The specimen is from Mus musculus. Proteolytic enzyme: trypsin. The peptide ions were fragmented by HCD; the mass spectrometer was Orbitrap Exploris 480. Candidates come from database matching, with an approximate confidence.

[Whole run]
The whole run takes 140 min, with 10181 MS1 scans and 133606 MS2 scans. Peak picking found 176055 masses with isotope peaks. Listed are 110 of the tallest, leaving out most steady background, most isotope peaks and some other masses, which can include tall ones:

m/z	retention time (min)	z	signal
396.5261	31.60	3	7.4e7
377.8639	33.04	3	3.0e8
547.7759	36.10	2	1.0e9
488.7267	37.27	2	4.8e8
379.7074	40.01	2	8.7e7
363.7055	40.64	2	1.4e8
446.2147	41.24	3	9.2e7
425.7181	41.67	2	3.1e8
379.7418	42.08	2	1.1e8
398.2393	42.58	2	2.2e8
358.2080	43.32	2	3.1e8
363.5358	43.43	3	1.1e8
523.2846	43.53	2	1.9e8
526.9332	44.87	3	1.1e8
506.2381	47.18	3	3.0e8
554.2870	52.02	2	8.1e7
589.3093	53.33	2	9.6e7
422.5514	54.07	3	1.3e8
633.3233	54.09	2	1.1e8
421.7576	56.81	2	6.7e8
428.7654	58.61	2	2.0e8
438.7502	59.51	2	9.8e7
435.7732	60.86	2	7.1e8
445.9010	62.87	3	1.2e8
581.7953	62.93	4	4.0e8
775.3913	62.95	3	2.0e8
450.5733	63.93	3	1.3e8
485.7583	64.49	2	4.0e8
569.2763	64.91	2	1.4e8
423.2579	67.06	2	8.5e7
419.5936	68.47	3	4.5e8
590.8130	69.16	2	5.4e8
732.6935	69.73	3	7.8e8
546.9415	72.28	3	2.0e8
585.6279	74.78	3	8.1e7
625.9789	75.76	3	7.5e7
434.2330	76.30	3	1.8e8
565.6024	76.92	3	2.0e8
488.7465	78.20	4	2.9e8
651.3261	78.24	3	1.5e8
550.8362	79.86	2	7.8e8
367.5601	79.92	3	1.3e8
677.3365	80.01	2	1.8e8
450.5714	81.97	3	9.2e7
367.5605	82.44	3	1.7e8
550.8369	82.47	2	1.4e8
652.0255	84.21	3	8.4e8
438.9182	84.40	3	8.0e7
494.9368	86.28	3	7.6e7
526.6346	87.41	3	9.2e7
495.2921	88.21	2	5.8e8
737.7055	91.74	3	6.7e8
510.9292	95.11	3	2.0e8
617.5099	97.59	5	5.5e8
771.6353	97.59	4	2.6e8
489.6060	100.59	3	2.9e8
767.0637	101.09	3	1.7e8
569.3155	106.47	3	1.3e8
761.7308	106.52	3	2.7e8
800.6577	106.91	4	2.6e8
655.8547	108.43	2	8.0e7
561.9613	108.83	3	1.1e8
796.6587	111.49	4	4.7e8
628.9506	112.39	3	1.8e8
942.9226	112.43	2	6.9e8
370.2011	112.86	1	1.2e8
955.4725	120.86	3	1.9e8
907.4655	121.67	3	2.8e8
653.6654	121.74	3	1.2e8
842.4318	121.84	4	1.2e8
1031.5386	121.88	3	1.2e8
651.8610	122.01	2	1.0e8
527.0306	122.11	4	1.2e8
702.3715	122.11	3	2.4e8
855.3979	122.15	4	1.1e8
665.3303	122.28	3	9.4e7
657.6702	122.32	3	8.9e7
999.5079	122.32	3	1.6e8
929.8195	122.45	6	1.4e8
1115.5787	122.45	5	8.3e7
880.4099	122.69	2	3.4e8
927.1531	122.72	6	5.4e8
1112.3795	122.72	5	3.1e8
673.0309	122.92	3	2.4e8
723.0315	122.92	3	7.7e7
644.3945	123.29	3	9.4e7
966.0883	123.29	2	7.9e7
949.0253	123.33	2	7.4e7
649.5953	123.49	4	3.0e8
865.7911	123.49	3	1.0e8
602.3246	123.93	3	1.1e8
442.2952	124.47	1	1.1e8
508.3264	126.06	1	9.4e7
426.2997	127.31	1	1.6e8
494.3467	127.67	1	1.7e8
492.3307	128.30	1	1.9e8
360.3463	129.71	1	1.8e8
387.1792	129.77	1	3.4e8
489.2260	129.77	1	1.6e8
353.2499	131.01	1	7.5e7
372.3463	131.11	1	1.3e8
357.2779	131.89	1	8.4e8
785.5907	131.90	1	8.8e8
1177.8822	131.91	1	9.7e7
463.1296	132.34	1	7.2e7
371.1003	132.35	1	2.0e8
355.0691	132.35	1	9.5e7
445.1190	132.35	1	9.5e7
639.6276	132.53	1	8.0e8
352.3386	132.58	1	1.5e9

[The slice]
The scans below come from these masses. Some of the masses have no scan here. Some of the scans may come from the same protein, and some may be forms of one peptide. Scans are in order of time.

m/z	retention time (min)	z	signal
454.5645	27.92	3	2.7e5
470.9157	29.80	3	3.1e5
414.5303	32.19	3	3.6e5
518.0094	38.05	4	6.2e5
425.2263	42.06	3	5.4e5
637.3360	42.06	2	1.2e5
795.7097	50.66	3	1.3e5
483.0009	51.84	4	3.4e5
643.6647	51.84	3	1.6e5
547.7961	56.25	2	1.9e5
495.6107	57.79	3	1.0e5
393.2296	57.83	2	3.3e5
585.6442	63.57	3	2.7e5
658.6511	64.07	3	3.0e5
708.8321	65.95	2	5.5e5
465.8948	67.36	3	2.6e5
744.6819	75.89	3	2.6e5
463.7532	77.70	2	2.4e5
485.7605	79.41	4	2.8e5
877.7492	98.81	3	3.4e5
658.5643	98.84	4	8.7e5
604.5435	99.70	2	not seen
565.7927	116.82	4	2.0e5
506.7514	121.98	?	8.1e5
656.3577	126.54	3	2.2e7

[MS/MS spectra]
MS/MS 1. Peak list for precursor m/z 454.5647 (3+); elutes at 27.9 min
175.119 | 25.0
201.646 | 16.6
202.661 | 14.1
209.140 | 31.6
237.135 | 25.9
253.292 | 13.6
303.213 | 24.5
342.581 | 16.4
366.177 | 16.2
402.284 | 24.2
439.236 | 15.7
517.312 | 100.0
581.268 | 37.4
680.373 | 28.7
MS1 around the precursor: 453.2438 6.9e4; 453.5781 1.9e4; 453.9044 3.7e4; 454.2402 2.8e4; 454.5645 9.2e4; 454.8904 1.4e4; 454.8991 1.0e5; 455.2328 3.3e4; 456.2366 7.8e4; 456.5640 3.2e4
Match: HVETNTYDVKR
Estimated probability: 0.99
Ions assigned: 175.119 -> y1 | 303.213 -> y2 | 402.284 -> y3 | 201.646 -> y3^2 | 517.312 -> y4 | 680.373 -> y5 | 237.135 -> b2 | 366.177 -> b3 | 581.268 -> b5 | 439.236 -> y7-H2O^2 | 209.140 -> a2

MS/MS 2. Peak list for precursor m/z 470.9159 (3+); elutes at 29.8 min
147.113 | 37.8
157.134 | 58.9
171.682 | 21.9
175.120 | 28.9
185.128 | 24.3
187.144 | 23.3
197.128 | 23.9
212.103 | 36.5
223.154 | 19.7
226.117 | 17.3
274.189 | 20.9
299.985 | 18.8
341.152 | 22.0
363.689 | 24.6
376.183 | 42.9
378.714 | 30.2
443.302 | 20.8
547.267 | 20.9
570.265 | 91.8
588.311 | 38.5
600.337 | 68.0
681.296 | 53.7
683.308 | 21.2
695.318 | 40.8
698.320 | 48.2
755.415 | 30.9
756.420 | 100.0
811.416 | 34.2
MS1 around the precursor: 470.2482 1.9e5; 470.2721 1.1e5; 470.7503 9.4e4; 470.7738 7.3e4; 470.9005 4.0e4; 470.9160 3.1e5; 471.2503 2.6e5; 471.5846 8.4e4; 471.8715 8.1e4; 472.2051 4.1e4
Match: KGTAIELQGHNDK
Estimated probability: 0.90
Ions assigned: 147.113 -> y1 | 376.183 -> y3 | 570.265 -> y5 | 698.320 -> y6 | 811.416 -> y7 | 600.337 -> b6 | 681.296 -> y6-NH3 | 341.152 -> y6-NH3^2

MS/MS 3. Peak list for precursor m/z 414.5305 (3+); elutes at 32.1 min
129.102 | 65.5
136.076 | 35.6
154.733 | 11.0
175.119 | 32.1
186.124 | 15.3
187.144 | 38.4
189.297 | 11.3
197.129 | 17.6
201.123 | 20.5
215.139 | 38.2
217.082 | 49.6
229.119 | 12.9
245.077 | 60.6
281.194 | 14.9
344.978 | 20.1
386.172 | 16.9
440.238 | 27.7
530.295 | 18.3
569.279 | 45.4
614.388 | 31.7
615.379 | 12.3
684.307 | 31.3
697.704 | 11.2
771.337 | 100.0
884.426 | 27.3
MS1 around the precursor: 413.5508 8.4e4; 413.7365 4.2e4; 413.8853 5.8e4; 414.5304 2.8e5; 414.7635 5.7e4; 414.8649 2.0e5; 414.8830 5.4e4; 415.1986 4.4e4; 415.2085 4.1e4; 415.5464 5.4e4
Match: IDELSDEQHR
Estimated probability: 0.99
Ions assigned: 175.119 -> y1 | 440.238 -> y3 | 569.279 -> y4 | 684.307 -> y5 | 771.337 -> y6 | 386.172 -> y6^2 | 884.426 -> y7 | 229.119 -> b2 | 201.123 -> a2 | 217.082 -> int. DE-CO | 245.077 -> int. DE

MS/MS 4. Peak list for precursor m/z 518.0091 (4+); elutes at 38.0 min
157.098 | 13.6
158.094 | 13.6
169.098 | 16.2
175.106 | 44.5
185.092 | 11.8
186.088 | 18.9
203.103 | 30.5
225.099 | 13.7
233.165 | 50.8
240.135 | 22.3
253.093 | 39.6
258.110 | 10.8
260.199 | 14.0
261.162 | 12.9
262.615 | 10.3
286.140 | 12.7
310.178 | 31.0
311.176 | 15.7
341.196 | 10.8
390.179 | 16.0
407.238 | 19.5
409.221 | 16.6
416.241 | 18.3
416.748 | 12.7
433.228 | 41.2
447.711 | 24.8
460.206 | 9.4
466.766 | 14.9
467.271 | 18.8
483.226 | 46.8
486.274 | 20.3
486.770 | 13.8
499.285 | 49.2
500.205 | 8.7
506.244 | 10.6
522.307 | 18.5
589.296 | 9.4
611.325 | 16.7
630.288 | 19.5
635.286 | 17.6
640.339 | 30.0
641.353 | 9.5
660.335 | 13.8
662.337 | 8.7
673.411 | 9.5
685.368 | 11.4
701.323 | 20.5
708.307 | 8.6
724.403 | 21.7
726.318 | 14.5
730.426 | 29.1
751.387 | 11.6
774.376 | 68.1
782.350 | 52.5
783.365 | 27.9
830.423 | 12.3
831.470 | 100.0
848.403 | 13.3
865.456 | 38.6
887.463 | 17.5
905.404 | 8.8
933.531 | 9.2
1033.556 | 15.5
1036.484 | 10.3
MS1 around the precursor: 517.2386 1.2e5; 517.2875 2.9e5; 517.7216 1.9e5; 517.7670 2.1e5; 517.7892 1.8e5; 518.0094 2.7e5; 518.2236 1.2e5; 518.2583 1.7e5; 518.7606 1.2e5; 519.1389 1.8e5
Match: HRDDTTPAAAPAPQGLEHGK
Estimated probability: 0.90
Ions assigned: 341.196 -> y3 | 640.339 -> y6 | 865.456 -> y8 | 433.228 -> y8^2 | 1033.556 -> y10 | 262.615 -> b4^2 | 726.318 -> b6 | 447.711 -> b8^2 | 483.226 -> b9^2 | 1036.484 -> b10 | 751.387 -> y7-NH3 | 708.307 -> b6-H2O
Likely interfering peptide: FLNAENAQK, 2+, precursor 517.77. Ions: 261.162 -> b2 | 589.296 -> y5 | 660.335 -> y6 | 774.376 -> y7 | 887.463 -> y8

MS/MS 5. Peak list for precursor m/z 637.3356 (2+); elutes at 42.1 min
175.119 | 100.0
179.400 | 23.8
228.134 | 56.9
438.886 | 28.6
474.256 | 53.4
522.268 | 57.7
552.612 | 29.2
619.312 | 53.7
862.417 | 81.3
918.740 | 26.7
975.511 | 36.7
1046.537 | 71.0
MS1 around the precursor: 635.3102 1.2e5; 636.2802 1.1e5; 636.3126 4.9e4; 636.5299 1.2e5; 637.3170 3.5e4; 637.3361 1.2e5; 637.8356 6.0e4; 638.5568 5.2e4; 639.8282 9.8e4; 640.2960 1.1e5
Match: VQALSYAQHTR
Estimated probability: 0.90
Ions assigned: 175.119 -> y1 | 862.417 -> y7 | 1046.537 -> y9 | 228.134 -> b2

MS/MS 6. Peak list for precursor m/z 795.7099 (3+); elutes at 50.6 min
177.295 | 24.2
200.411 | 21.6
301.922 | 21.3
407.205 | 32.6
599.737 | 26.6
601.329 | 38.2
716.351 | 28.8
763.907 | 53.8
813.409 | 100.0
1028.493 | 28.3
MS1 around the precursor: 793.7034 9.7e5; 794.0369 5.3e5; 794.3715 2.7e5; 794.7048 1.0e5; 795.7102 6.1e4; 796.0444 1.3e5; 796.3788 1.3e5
Match: QLEEGQKGQEETSGAPDLSPER
Estimated probability: 0.60
Ions assigned: 601.329 -> y5 | 716.351 -> y6 | 1028.493 -> y10 | 813.409 -> b7 | 407.205 -> b7^2

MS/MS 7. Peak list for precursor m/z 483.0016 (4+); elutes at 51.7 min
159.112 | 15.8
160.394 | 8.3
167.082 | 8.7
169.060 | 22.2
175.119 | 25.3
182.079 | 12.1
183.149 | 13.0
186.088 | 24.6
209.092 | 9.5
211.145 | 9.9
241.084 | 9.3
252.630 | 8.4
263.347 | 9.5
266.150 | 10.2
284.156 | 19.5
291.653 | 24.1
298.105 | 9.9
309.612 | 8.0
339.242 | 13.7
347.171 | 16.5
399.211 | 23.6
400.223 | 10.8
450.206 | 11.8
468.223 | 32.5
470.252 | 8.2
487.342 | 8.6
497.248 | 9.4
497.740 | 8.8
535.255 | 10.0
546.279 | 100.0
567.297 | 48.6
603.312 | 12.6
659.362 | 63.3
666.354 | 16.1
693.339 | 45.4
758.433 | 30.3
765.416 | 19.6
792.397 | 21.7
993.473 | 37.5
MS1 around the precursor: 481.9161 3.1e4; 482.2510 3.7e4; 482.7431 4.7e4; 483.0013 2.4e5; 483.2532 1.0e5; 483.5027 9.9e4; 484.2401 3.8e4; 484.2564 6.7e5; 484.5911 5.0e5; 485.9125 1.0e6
Match: GQEPSVPLKPEAEPGTHR
Estimated probability: 0.90
Ions assigned: 175.119 -> y1 | 470.252 -> y4 | 567.297 -> y5 | 284.156 -> y5^2 | 993.473 -> y9 | 497.248 -> y9^2 | 666.354 -> y12^2 | 186.088 -> b2 | 169.060 -> b2-NH3 | 298.105 -> b3-NH3 | 339.242 -> int. PLK

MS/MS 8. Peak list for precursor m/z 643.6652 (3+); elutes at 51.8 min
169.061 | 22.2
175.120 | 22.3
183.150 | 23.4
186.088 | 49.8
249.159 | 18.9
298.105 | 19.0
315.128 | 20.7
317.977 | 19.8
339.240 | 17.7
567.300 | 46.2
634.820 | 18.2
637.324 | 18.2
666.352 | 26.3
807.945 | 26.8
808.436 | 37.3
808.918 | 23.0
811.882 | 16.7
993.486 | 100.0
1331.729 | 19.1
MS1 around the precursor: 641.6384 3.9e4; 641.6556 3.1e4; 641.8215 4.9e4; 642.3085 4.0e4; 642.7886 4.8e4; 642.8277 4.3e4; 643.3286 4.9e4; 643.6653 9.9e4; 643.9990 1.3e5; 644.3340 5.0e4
The same neutral mass as scan 7, in a different charge state and at about the same time. Recurring here: scan 7's b2, y1, y5, y9 and y12^2.
Match: GQEPSVPLKPEAEPGTHR
Estimated probability: 0.90
Ions assigned: 175.120 -> y1 | 567.300 -> y5 | 993.486 -> y9 | 1331.729 -> y12 | 666.352 -> y12^2 | 807.945 -> y15^2 | 186.088 -> b2 | 315.128 -> b3 | 808.436 -> b8 | 169.061 -> b2-NH3 | 298.105 -> b3-NH3 | 339.240 -> int. PLK

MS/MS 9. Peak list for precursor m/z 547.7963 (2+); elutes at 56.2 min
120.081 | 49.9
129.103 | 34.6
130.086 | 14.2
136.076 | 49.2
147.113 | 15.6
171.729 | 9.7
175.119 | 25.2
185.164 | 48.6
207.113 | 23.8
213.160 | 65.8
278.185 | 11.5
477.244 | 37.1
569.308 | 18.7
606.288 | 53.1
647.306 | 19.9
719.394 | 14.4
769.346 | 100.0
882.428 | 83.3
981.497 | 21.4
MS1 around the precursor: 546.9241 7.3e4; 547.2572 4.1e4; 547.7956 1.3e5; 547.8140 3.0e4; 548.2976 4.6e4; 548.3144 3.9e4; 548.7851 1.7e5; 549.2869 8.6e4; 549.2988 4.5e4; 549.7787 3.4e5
Match: LVIYEGGTSR
Estimated probability: 0.99
Ions assigned: 175.119 -> y1 | 477.244 -> y5 | 606.288 -> y6 | 769.346 -> y7 | 882.428 -> y8 | 981.497 -> y9 | 213.160 -> b2 | 185.164 -> a2 | 136.076 -> imm. Y

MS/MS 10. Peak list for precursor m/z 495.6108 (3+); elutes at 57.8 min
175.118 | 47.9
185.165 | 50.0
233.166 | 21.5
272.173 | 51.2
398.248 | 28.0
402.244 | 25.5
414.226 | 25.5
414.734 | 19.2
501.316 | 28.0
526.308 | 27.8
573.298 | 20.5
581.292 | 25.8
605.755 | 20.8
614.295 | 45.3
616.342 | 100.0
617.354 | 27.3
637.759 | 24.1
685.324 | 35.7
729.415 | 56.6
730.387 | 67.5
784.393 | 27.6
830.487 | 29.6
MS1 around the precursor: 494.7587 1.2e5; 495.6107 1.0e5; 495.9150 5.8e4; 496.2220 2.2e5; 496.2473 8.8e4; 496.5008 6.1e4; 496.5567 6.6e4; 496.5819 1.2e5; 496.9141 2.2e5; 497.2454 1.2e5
Match: RLQQETLDVQVR
Estimated probability: 0.99
Ions assigned: 175.118 -> y1 | 402.244 -> y3 | 501.316 -> y4 | 616.342 -> y5 | 729.415 -> y6 | 830.487 -> y7 | 398.248 -> b3 | 526.308 -> b4

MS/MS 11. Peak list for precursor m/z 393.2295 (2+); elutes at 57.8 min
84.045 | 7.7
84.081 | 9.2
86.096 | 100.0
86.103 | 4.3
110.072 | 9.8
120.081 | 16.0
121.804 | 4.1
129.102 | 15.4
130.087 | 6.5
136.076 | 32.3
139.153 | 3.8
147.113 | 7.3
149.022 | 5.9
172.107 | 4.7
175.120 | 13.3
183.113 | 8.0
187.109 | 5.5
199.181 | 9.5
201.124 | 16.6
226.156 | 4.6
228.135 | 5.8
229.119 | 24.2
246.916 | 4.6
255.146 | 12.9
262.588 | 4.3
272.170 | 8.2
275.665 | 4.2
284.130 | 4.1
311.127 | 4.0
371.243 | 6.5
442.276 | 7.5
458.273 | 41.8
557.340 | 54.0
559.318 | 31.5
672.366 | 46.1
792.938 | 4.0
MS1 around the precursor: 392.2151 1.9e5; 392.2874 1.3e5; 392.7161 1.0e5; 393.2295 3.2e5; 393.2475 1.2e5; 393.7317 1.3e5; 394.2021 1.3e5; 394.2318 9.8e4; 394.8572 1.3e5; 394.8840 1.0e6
Match: LDVSVPR
Estimated probability: 0.99
Ions assigned: 175.120 -> y1 | 272.170 -> y2 | 371.243 -> y3 | 458.273 -> y4 | 557.340 -> y5 | 672.366 -> y6 | 229.119 -> b2 | 255.146 -> y2-NH3 | 201.124 -> a2 | 187.109 -> int. VS | 86.096 -> imm. L/I

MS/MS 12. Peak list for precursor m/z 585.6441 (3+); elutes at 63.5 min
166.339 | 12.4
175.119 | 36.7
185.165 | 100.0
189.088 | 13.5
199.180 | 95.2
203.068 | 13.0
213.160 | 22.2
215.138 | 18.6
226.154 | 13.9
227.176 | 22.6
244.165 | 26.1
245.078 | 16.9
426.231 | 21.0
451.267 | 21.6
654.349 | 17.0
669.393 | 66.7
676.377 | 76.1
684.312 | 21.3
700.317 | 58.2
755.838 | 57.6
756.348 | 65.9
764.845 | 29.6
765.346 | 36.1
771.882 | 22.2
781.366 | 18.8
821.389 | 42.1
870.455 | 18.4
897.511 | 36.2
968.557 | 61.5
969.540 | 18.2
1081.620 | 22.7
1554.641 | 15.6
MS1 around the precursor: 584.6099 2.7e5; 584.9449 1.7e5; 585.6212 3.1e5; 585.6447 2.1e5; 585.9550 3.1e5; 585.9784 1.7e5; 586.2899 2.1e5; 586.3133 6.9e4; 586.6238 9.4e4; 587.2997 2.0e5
Match: LVDSDGSLAEVPKEAPK
Estimated probability: 0.90
Ions assigned: 244.165 -> y2 | 669.393 -> y6 | 897.511 -> y8 | 968.557 -> y9 | 1081.620 -> y10 | 771.882 -> y15^2 | 213.160 -> b2 | 226.154 -> y2-H2O | 426.231 -> y4-H2O | 185.165 -> a2

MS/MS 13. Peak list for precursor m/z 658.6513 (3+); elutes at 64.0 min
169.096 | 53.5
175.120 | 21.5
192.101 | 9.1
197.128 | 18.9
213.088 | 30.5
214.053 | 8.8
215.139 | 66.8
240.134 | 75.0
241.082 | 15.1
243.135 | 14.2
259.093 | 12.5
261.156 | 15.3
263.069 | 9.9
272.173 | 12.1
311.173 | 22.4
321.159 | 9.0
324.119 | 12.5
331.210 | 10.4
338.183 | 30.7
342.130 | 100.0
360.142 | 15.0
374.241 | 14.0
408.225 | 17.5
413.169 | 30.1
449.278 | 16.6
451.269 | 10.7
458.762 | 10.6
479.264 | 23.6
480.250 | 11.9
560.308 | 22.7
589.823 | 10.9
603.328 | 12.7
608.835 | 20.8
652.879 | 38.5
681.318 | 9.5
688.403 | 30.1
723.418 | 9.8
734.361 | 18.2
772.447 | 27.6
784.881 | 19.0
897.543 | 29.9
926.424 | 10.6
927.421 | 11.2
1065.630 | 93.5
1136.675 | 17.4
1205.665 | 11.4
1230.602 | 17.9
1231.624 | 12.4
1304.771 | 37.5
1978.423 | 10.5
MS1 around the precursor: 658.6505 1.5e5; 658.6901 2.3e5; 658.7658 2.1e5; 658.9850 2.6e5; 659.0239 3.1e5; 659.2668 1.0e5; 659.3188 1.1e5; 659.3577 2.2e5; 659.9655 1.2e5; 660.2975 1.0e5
Match: EIYTM[+15.9949]DSTTDIKADINK
Estimated probability: 0.99
Ions assigned: 261.156 -> y2 | 374.241 -> y3 | 560.308 -> y5 | 688.403 -> y6 | 458.762 -> y8^2 | 1205.665 -> y11 | 603.328 -> y11^2 | 734.361 -> y13^2 | 784.881 -> y14^2 | 243.135 -> b2 | 215.139 -> a2

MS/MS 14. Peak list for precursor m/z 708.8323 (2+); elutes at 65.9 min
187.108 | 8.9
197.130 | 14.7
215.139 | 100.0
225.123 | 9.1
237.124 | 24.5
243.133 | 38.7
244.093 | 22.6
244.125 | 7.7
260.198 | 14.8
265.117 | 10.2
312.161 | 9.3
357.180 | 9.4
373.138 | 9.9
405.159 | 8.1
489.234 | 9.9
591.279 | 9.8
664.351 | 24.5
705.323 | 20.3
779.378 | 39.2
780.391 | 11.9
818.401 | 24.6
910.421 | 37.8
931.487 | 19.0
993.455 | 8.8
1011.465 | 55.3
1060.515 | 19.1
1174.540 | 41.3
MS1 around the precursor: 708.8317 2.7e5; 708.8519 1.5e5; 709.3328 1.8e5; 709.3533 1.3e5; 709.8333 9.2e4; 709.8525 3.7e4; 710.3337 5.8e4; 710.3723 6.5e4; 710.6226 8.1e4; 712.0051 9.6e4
Match: EIYTMDSTTDIK
Estimated probability: 0.99
Ions assigned: 260.198 -> y2 | 664.351 -> y6 | 779.378 -> y7 | 910.421 -> y8 | 1011.465 -> y9 | 1174.540 -> y10 | 243.133 -> b2 | 993.455 -> y9-H2O | 225.123 -> b2-H2O | 489.234 -> b4-H2O | 215.139 -> a2 | 237.124 -> int. YT-CO | 265.117 -> int. YT | 405.159 -> int. DSTT

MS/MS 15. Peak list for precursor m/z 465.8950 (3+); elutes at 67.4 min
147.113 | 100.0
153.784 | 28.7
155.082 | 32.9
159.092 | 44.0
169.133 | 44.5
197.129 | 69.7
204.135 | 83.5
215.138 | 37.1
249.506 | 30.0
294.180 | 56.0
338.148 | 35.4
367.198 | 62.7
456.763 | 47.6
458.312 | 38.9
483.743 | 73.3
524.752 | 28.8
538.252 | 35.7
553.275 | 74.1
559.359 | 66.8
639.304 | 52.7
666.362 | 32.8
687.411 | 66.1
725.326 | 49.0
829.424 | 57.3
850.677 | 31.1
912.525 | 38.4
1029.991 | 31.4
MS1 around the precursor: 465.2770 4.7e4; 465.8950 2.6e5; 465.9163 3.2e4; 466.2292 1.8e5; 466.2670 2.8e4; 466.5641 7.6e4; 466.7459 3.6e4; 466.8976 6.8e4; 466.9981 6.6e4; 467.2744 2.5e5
Match: TQAEHYLWYGK
Estimated probability: 0.98
Ions assigned: 147.113 -> y1 | 204.135 -> y2 | 367.198 -> y3 | 553.275 -> y4 | 666.362 -> y5 | 829.424 -> y6 | 483.743 -> y7^2 | 639.304 -> y10-NH3^2 | 338.148 -> int. AEH | 159.092 -> imm. W

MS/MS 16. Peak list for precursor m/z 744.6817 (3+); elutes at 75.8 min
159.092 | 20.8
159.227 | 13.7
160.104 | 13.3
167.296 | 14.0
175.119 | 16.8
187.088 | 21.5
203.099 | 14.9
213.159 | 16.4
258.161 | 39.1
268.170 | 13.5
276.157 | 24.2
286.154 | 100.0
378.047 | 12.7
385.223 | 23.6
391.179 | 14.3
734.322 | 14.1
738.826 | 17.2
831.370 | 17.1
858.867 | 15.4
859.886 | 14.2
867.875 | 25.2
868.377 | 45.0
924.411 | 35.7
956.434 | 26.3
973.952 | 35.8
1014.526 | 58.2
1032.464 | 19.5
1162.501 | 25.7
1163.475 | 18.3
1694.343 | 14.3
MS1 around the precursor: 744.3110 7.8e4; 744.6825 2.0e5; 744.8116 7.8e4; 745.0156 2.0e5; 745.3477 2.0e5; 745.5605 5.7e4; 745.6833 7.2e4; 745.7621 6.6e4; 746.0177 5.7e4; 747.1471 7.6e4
Match: VWVLEEADKGDQQDEVDEK
Estimated probability: 0.90
Ions assigned: 276.157 -> y2 | 391.179 -> y3 | 734.322 -> y6 | 1162.501 -> y10 | 738.826 -> y13^2 | 867.875 -> y15^2 | 924.411 -> y16^2 | 973.952 -> y17^2 | 286.154 -> b2 | 385.223 -> b3 | 187.088 -> y3-H2O^2 | 858.867 -> y15-H2O^2 | 258.161 -> a2 | 213.159 -> int. VL | 159.092 -> imm. W | 868.377 -> y15^2 13C

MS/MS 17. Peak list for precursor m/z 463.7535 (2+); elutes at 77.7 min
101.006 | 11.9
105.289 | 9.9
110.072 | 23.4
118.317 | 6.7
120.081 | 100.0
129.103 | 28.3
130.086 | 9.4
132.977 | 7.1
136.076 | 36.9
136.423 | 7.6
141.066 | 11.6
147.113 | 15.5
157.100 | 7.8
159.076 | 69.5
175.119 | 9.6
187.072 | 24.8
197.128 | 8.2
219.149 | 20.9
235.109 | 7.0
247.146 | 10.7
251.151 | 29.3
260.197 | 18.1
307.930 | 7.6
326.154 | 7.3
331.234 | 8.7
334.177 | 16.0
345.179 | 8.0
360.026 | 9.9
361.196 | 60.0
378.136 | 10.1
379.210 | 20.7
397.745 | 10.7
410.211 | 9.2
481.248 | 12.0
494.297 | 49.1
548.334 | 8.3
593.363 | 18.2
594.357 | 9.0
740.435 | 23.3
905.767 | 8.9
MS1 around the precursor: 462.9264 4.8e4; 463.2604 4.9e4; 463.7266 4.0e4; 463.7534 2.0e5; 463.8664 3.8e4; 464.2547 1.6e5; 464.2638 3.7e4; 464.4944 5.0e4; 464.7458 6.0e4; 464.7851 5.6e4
Match: DAFVYAIK
Estimated probability: 0.99
Ions assigned: 147.113 -> y1 | 260.197 -> y2 | 331.234 -> y3 | 494.297 -> y4 | 593.363 -> y5 | 740.435 -> y6 | 187.072 -> b2 | 129.103 -> y1-H2O | 130.086 -> y1-NH3 | 159.076 -> a2 | 219.149 -> int. FV-CO | 235.109 -> int. YA | 247.146 -> int. FV | 334.177 -> int. VYA | 410.211 -> int. FVY | 481.248 -> int. AFVY | 120.081 -> imm. F | 136.076 -> imm. Y

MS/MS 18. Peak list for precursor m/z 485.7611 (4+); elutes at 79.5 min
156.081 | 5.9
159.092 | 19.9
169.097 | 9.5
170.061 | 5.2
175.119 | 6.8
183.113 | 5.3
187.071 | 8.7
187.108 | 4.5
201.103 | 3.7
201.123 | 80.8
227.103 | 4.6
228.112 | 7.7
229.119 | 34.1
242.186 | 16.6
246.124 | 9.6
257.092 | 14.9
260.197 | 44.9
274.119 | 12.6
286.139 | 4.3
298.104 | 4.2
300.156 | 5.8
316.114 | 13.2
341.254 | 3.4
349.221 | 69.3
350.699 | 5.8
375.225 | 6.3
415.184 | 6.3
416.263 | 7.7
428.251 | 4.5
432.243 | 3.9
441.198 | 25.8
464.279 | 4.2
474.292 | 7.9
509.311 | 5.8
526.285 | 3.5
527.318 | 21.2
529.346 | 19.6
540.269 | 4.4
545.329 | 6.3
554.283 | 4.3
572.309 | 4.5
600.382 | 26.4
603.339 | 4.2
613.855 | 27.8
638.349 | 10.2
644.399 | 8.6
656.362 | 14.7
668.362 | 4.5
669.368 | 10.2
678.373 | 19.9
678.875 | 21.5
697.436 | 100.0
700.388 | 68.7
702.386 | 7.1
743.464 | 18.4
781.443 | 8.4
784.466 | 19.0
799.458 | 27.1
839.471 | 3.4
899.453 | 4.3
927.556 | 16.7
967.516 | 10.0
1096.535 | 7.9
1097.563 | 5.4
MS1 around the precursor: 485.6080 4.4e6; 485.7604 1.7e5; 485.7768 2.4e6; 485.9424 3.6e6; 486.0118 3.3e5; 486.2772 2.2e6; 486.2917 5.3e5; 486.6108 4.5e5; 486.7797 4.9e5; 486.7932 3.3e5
Match: FDVSLLHTKPEVAAQER
Estimated probability: 0.60
Ions assigned: 175.119 -> y1 | 899.453 -> y8 | 839.471 -> y15^2

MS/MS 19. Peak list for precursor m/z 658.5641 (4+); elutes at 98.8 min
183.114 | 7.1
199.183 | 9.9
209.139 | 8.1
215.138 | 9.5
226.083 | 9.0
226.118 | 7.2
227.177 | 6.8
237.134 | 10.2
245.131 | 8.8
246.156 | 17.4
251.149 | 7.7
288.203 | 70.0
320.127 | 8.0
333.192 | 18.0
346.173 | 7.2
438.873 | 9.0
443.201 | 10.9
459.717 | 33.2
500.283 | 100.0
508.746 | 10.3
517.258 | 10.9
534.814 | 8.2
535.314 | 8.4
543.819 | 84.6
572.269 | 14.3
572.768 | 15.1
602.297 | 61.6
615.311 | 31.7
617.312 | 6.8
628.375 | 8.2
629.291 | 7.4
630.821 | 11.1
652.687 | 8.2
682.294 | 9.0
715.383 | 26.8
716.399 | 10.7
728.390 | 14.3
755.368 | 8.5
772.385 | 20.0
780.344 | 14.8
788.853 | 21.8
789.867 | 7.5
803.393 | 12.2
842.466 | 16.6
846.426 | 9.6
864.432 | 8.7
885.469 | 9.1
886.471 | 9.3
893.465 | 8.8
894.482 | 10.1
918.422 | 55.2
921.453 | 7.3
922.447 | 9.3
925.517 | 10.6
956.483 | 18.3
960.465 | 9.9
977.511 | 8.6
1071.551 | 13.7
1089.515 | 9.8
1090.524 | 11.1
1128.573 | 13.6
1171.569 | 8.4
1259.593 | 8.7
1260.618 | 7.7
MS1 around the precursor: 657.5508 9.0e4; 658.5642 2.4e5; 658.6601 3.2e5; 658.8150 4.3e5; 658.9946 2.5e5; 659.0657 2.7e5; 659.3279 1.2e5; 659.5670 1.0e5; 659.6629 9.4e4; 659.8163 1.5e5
Match: HVSHVGWDPQNGFDVNNLDPDLR
Estimated probability: 0.99
Ions assigned: 288.203 -> y2 | 500.283 -> y4 | 615.311 -> y5 | 728.390 -> y6 | 956.483 -> y8 | 237.134 -> b2 | 617.312 -> b6 | 803.393 -> b7 | 918.422 -> b8 | 459.717 -> b8^2 | 572.269 -> b10^2 | 629.291 -> b11^2 | 438.873 -> b12^3 | 788.853 -> b14^2 | 780.344 -> b14-NH3^2 | 209.139 -> a2 | 226.118 -> int. PQ | 320.127 -> int. GFD | 572.768 -> b10^2 13C

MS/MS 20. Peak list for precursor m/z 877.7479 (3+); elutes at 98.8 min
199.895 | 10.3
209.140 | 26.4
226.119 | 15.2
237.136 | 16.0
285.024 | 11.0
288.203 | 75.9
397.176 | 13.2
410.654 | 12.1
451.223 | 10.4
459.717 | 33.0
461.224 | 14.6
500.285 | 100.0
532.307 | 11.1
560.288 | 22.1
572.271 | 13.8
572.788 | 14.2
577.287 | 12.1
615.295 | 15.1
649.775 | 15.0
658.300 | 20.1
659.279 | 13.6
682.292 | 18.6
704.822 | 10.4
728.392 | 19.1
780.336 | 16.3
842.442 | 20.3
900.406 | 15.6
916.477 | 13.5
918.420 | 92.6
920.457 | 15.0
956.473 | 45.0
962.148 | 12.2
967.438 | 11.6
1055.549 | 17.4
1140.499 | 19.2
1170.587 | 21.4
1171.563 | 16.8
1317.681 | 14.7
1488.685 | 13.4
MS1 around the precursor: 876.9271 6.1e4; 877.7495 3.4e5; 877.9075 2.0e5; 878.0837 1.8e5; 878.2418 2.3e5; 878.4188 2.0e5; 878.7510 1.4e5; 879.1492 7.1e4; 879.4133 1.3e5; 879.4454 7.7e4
Same neutral mass as scan 19, in a different charge state and at about the same time. Recurring here: scan 19's b2, b8, b8^2, b10^2, y2, y4, y6 and y8.
Match: HVSHVGWDPQNGFDVNNLDPDLR
Estimated probability: 0.99
Ions assigned: 288.203 -> y2 | 500.285 -> y4 | 728.392 -> y6 | 842.442 -> y7 | 956.473 -> y8 | 1055.549 -> y9 | 1170.587 -> y10 | 1488.685 -> y13 | 237.136 -> b2 | 461.224 -> b4 | 560.288 -> b5 | 918.420 -> b8 | 459.717 -> b8^2 | 572.271 -> b10^2 | 577.287 -> y10-NH3^2 | 900.406 -> b8-H2O | 780.336 -> b14-NH3^2 | 209.140 -> a2 | 226.119 -> int. PQ | 659.279 -> int. PQNGFD

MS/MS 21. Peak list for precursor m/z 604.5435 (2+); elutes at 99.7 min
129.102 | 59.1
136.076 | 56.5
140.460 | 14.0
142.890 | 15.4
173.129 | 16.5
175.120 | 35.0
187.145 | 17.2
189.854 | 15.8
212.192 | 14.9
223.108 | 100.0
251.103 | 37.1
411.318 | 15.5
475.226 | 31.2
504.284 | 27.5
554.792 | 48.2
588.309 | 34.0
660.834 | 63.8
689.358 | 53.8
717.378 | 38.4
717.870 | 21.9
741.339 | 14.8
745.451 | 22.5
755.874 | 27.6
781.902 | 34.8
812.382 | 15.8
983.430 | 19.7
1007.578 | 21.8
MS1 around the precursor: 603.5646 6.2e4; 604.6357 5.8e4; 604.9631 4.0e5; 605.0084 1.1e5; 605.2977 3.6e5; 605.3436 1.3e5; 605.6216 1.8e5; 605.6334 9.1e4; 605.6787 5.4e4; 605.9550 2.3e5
Match: no confident match

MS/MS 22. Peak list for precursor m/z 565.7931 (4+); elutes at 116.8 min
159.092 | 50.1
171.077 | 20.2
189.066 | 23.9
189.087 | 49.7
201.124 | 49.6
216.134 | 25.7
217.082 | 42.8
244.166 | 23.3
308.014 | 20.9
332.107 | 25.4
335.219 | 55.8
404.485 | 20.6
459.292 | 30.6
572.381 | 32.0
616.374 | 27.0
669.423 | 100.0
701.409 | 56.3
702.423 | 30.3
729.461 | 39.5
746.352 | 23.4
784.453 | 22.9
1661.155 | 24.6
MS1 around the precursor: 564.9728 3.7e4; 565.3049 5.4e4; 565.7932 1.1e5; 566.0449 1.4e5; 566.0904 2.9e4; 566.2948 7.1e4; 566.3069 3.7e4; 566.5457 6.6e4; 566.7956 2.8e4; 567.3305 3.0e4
Match: SEDINKFDWLDLDPLSKPK
Estimated probability: 0.90
Ions assigned: 244.166 -> y2 | 459.292 -> y4 | 572.381 -> y5 | 669.423 -> y6 | 335.219 -> y6^2 | 784.453 -> y7 | 217.082 -> b2 | 332.107 -> b3 | 189.087 -> a2 | 201.124 -> int. LS | 216.134 -> int. SK | 159.092 -> imm. W

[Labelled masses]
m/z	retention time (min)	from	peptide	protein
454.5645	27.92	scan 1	HVETNTYDVKR	Avil
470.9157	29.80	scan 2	KGTAIELQGHNDK	Wdfy2
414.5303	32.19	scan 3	IDELSDEQHR	Rtn1
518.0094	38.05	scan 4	HRDDTTPAAAPAPQGLEHGK	Gfer
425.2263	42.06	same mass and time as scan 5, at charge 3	VQALSYAQHTR	Wdfy2
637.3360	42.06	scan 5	VQALSYAQHTR	Wdfy2
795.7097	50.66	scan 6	QLEEGQKGQEETSGAPDLSPER (uncertain)	Apobr, if the peptide is right
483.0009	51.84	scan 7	GQEPSVPLKPEAEPGTHR	Apobr
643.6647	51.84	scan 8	GQEPSVPLKPEAEPGTHR	Apobr
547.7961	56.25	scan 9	LVIYEGGTSR	Avil
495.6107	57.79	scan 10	RLQQETLDVQVR	Avil
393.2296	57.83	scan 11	LDVSVPR	Apobr
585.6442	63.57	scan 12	LVDSDGSLAEVPKEAPK	Steap3
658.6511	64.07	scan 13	EIYTM[+15.9949]DSTTDIKADINK	Lamp1
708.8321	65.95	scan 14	EIYTMDSTTDIK	Lamp1
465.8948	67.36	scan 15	TQAEHYLWYGK	Avil
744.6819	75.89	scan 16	VWVLEEADKGDQQDEVDEK	Apobr
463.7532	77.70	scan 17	DAFVYAIK	Tm9sf3
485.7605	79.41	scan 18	FDVSLLHTKPEVAAQER (uncertain)	Avil, if the peptide is right
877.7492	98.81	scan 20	HVSHVGWDPQNGFDVNNLDPDLR	Was
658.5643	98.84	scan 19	HVSHVGWDPQNGFDVNNLDPDLR	Was
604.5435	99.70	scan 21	unlabelled	-
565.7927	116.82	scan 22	SEDINKFDWLDLDPLSKPK	Pik3c2a
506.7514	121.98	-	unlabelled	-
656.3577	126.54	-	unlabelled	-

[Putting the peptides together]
- Scans 1, 9, 10 and 15: 4 peptides of Advillin (Avil, O88398). These scans cover residues 125-135, 493-502, 547-557 and 606-617 of its 819 residues. Scan 18 may belong here too.
- Scans 2 and 5: 2 peptides of WD repeat and FYVE domain-containing protein 2 (Wdfy2, Q8BUB4). These scans cover residues 232-255 of its 400 residues.
- Scans 7, 8, 11 and 16: 3 peptides of Apolipoprotein B receptor (Apobr, Q8VBT6). These scans cover residues 123-140, 307-325 and 839-845 of its 942 residues. Scan 6 may belong here too.
- Scans 13 and 14: 2 peptides of Lysosome-associated membrane glycoprotein 1 (Lamp1, P11438). These scans cover residues 129-145 of its 406 residues.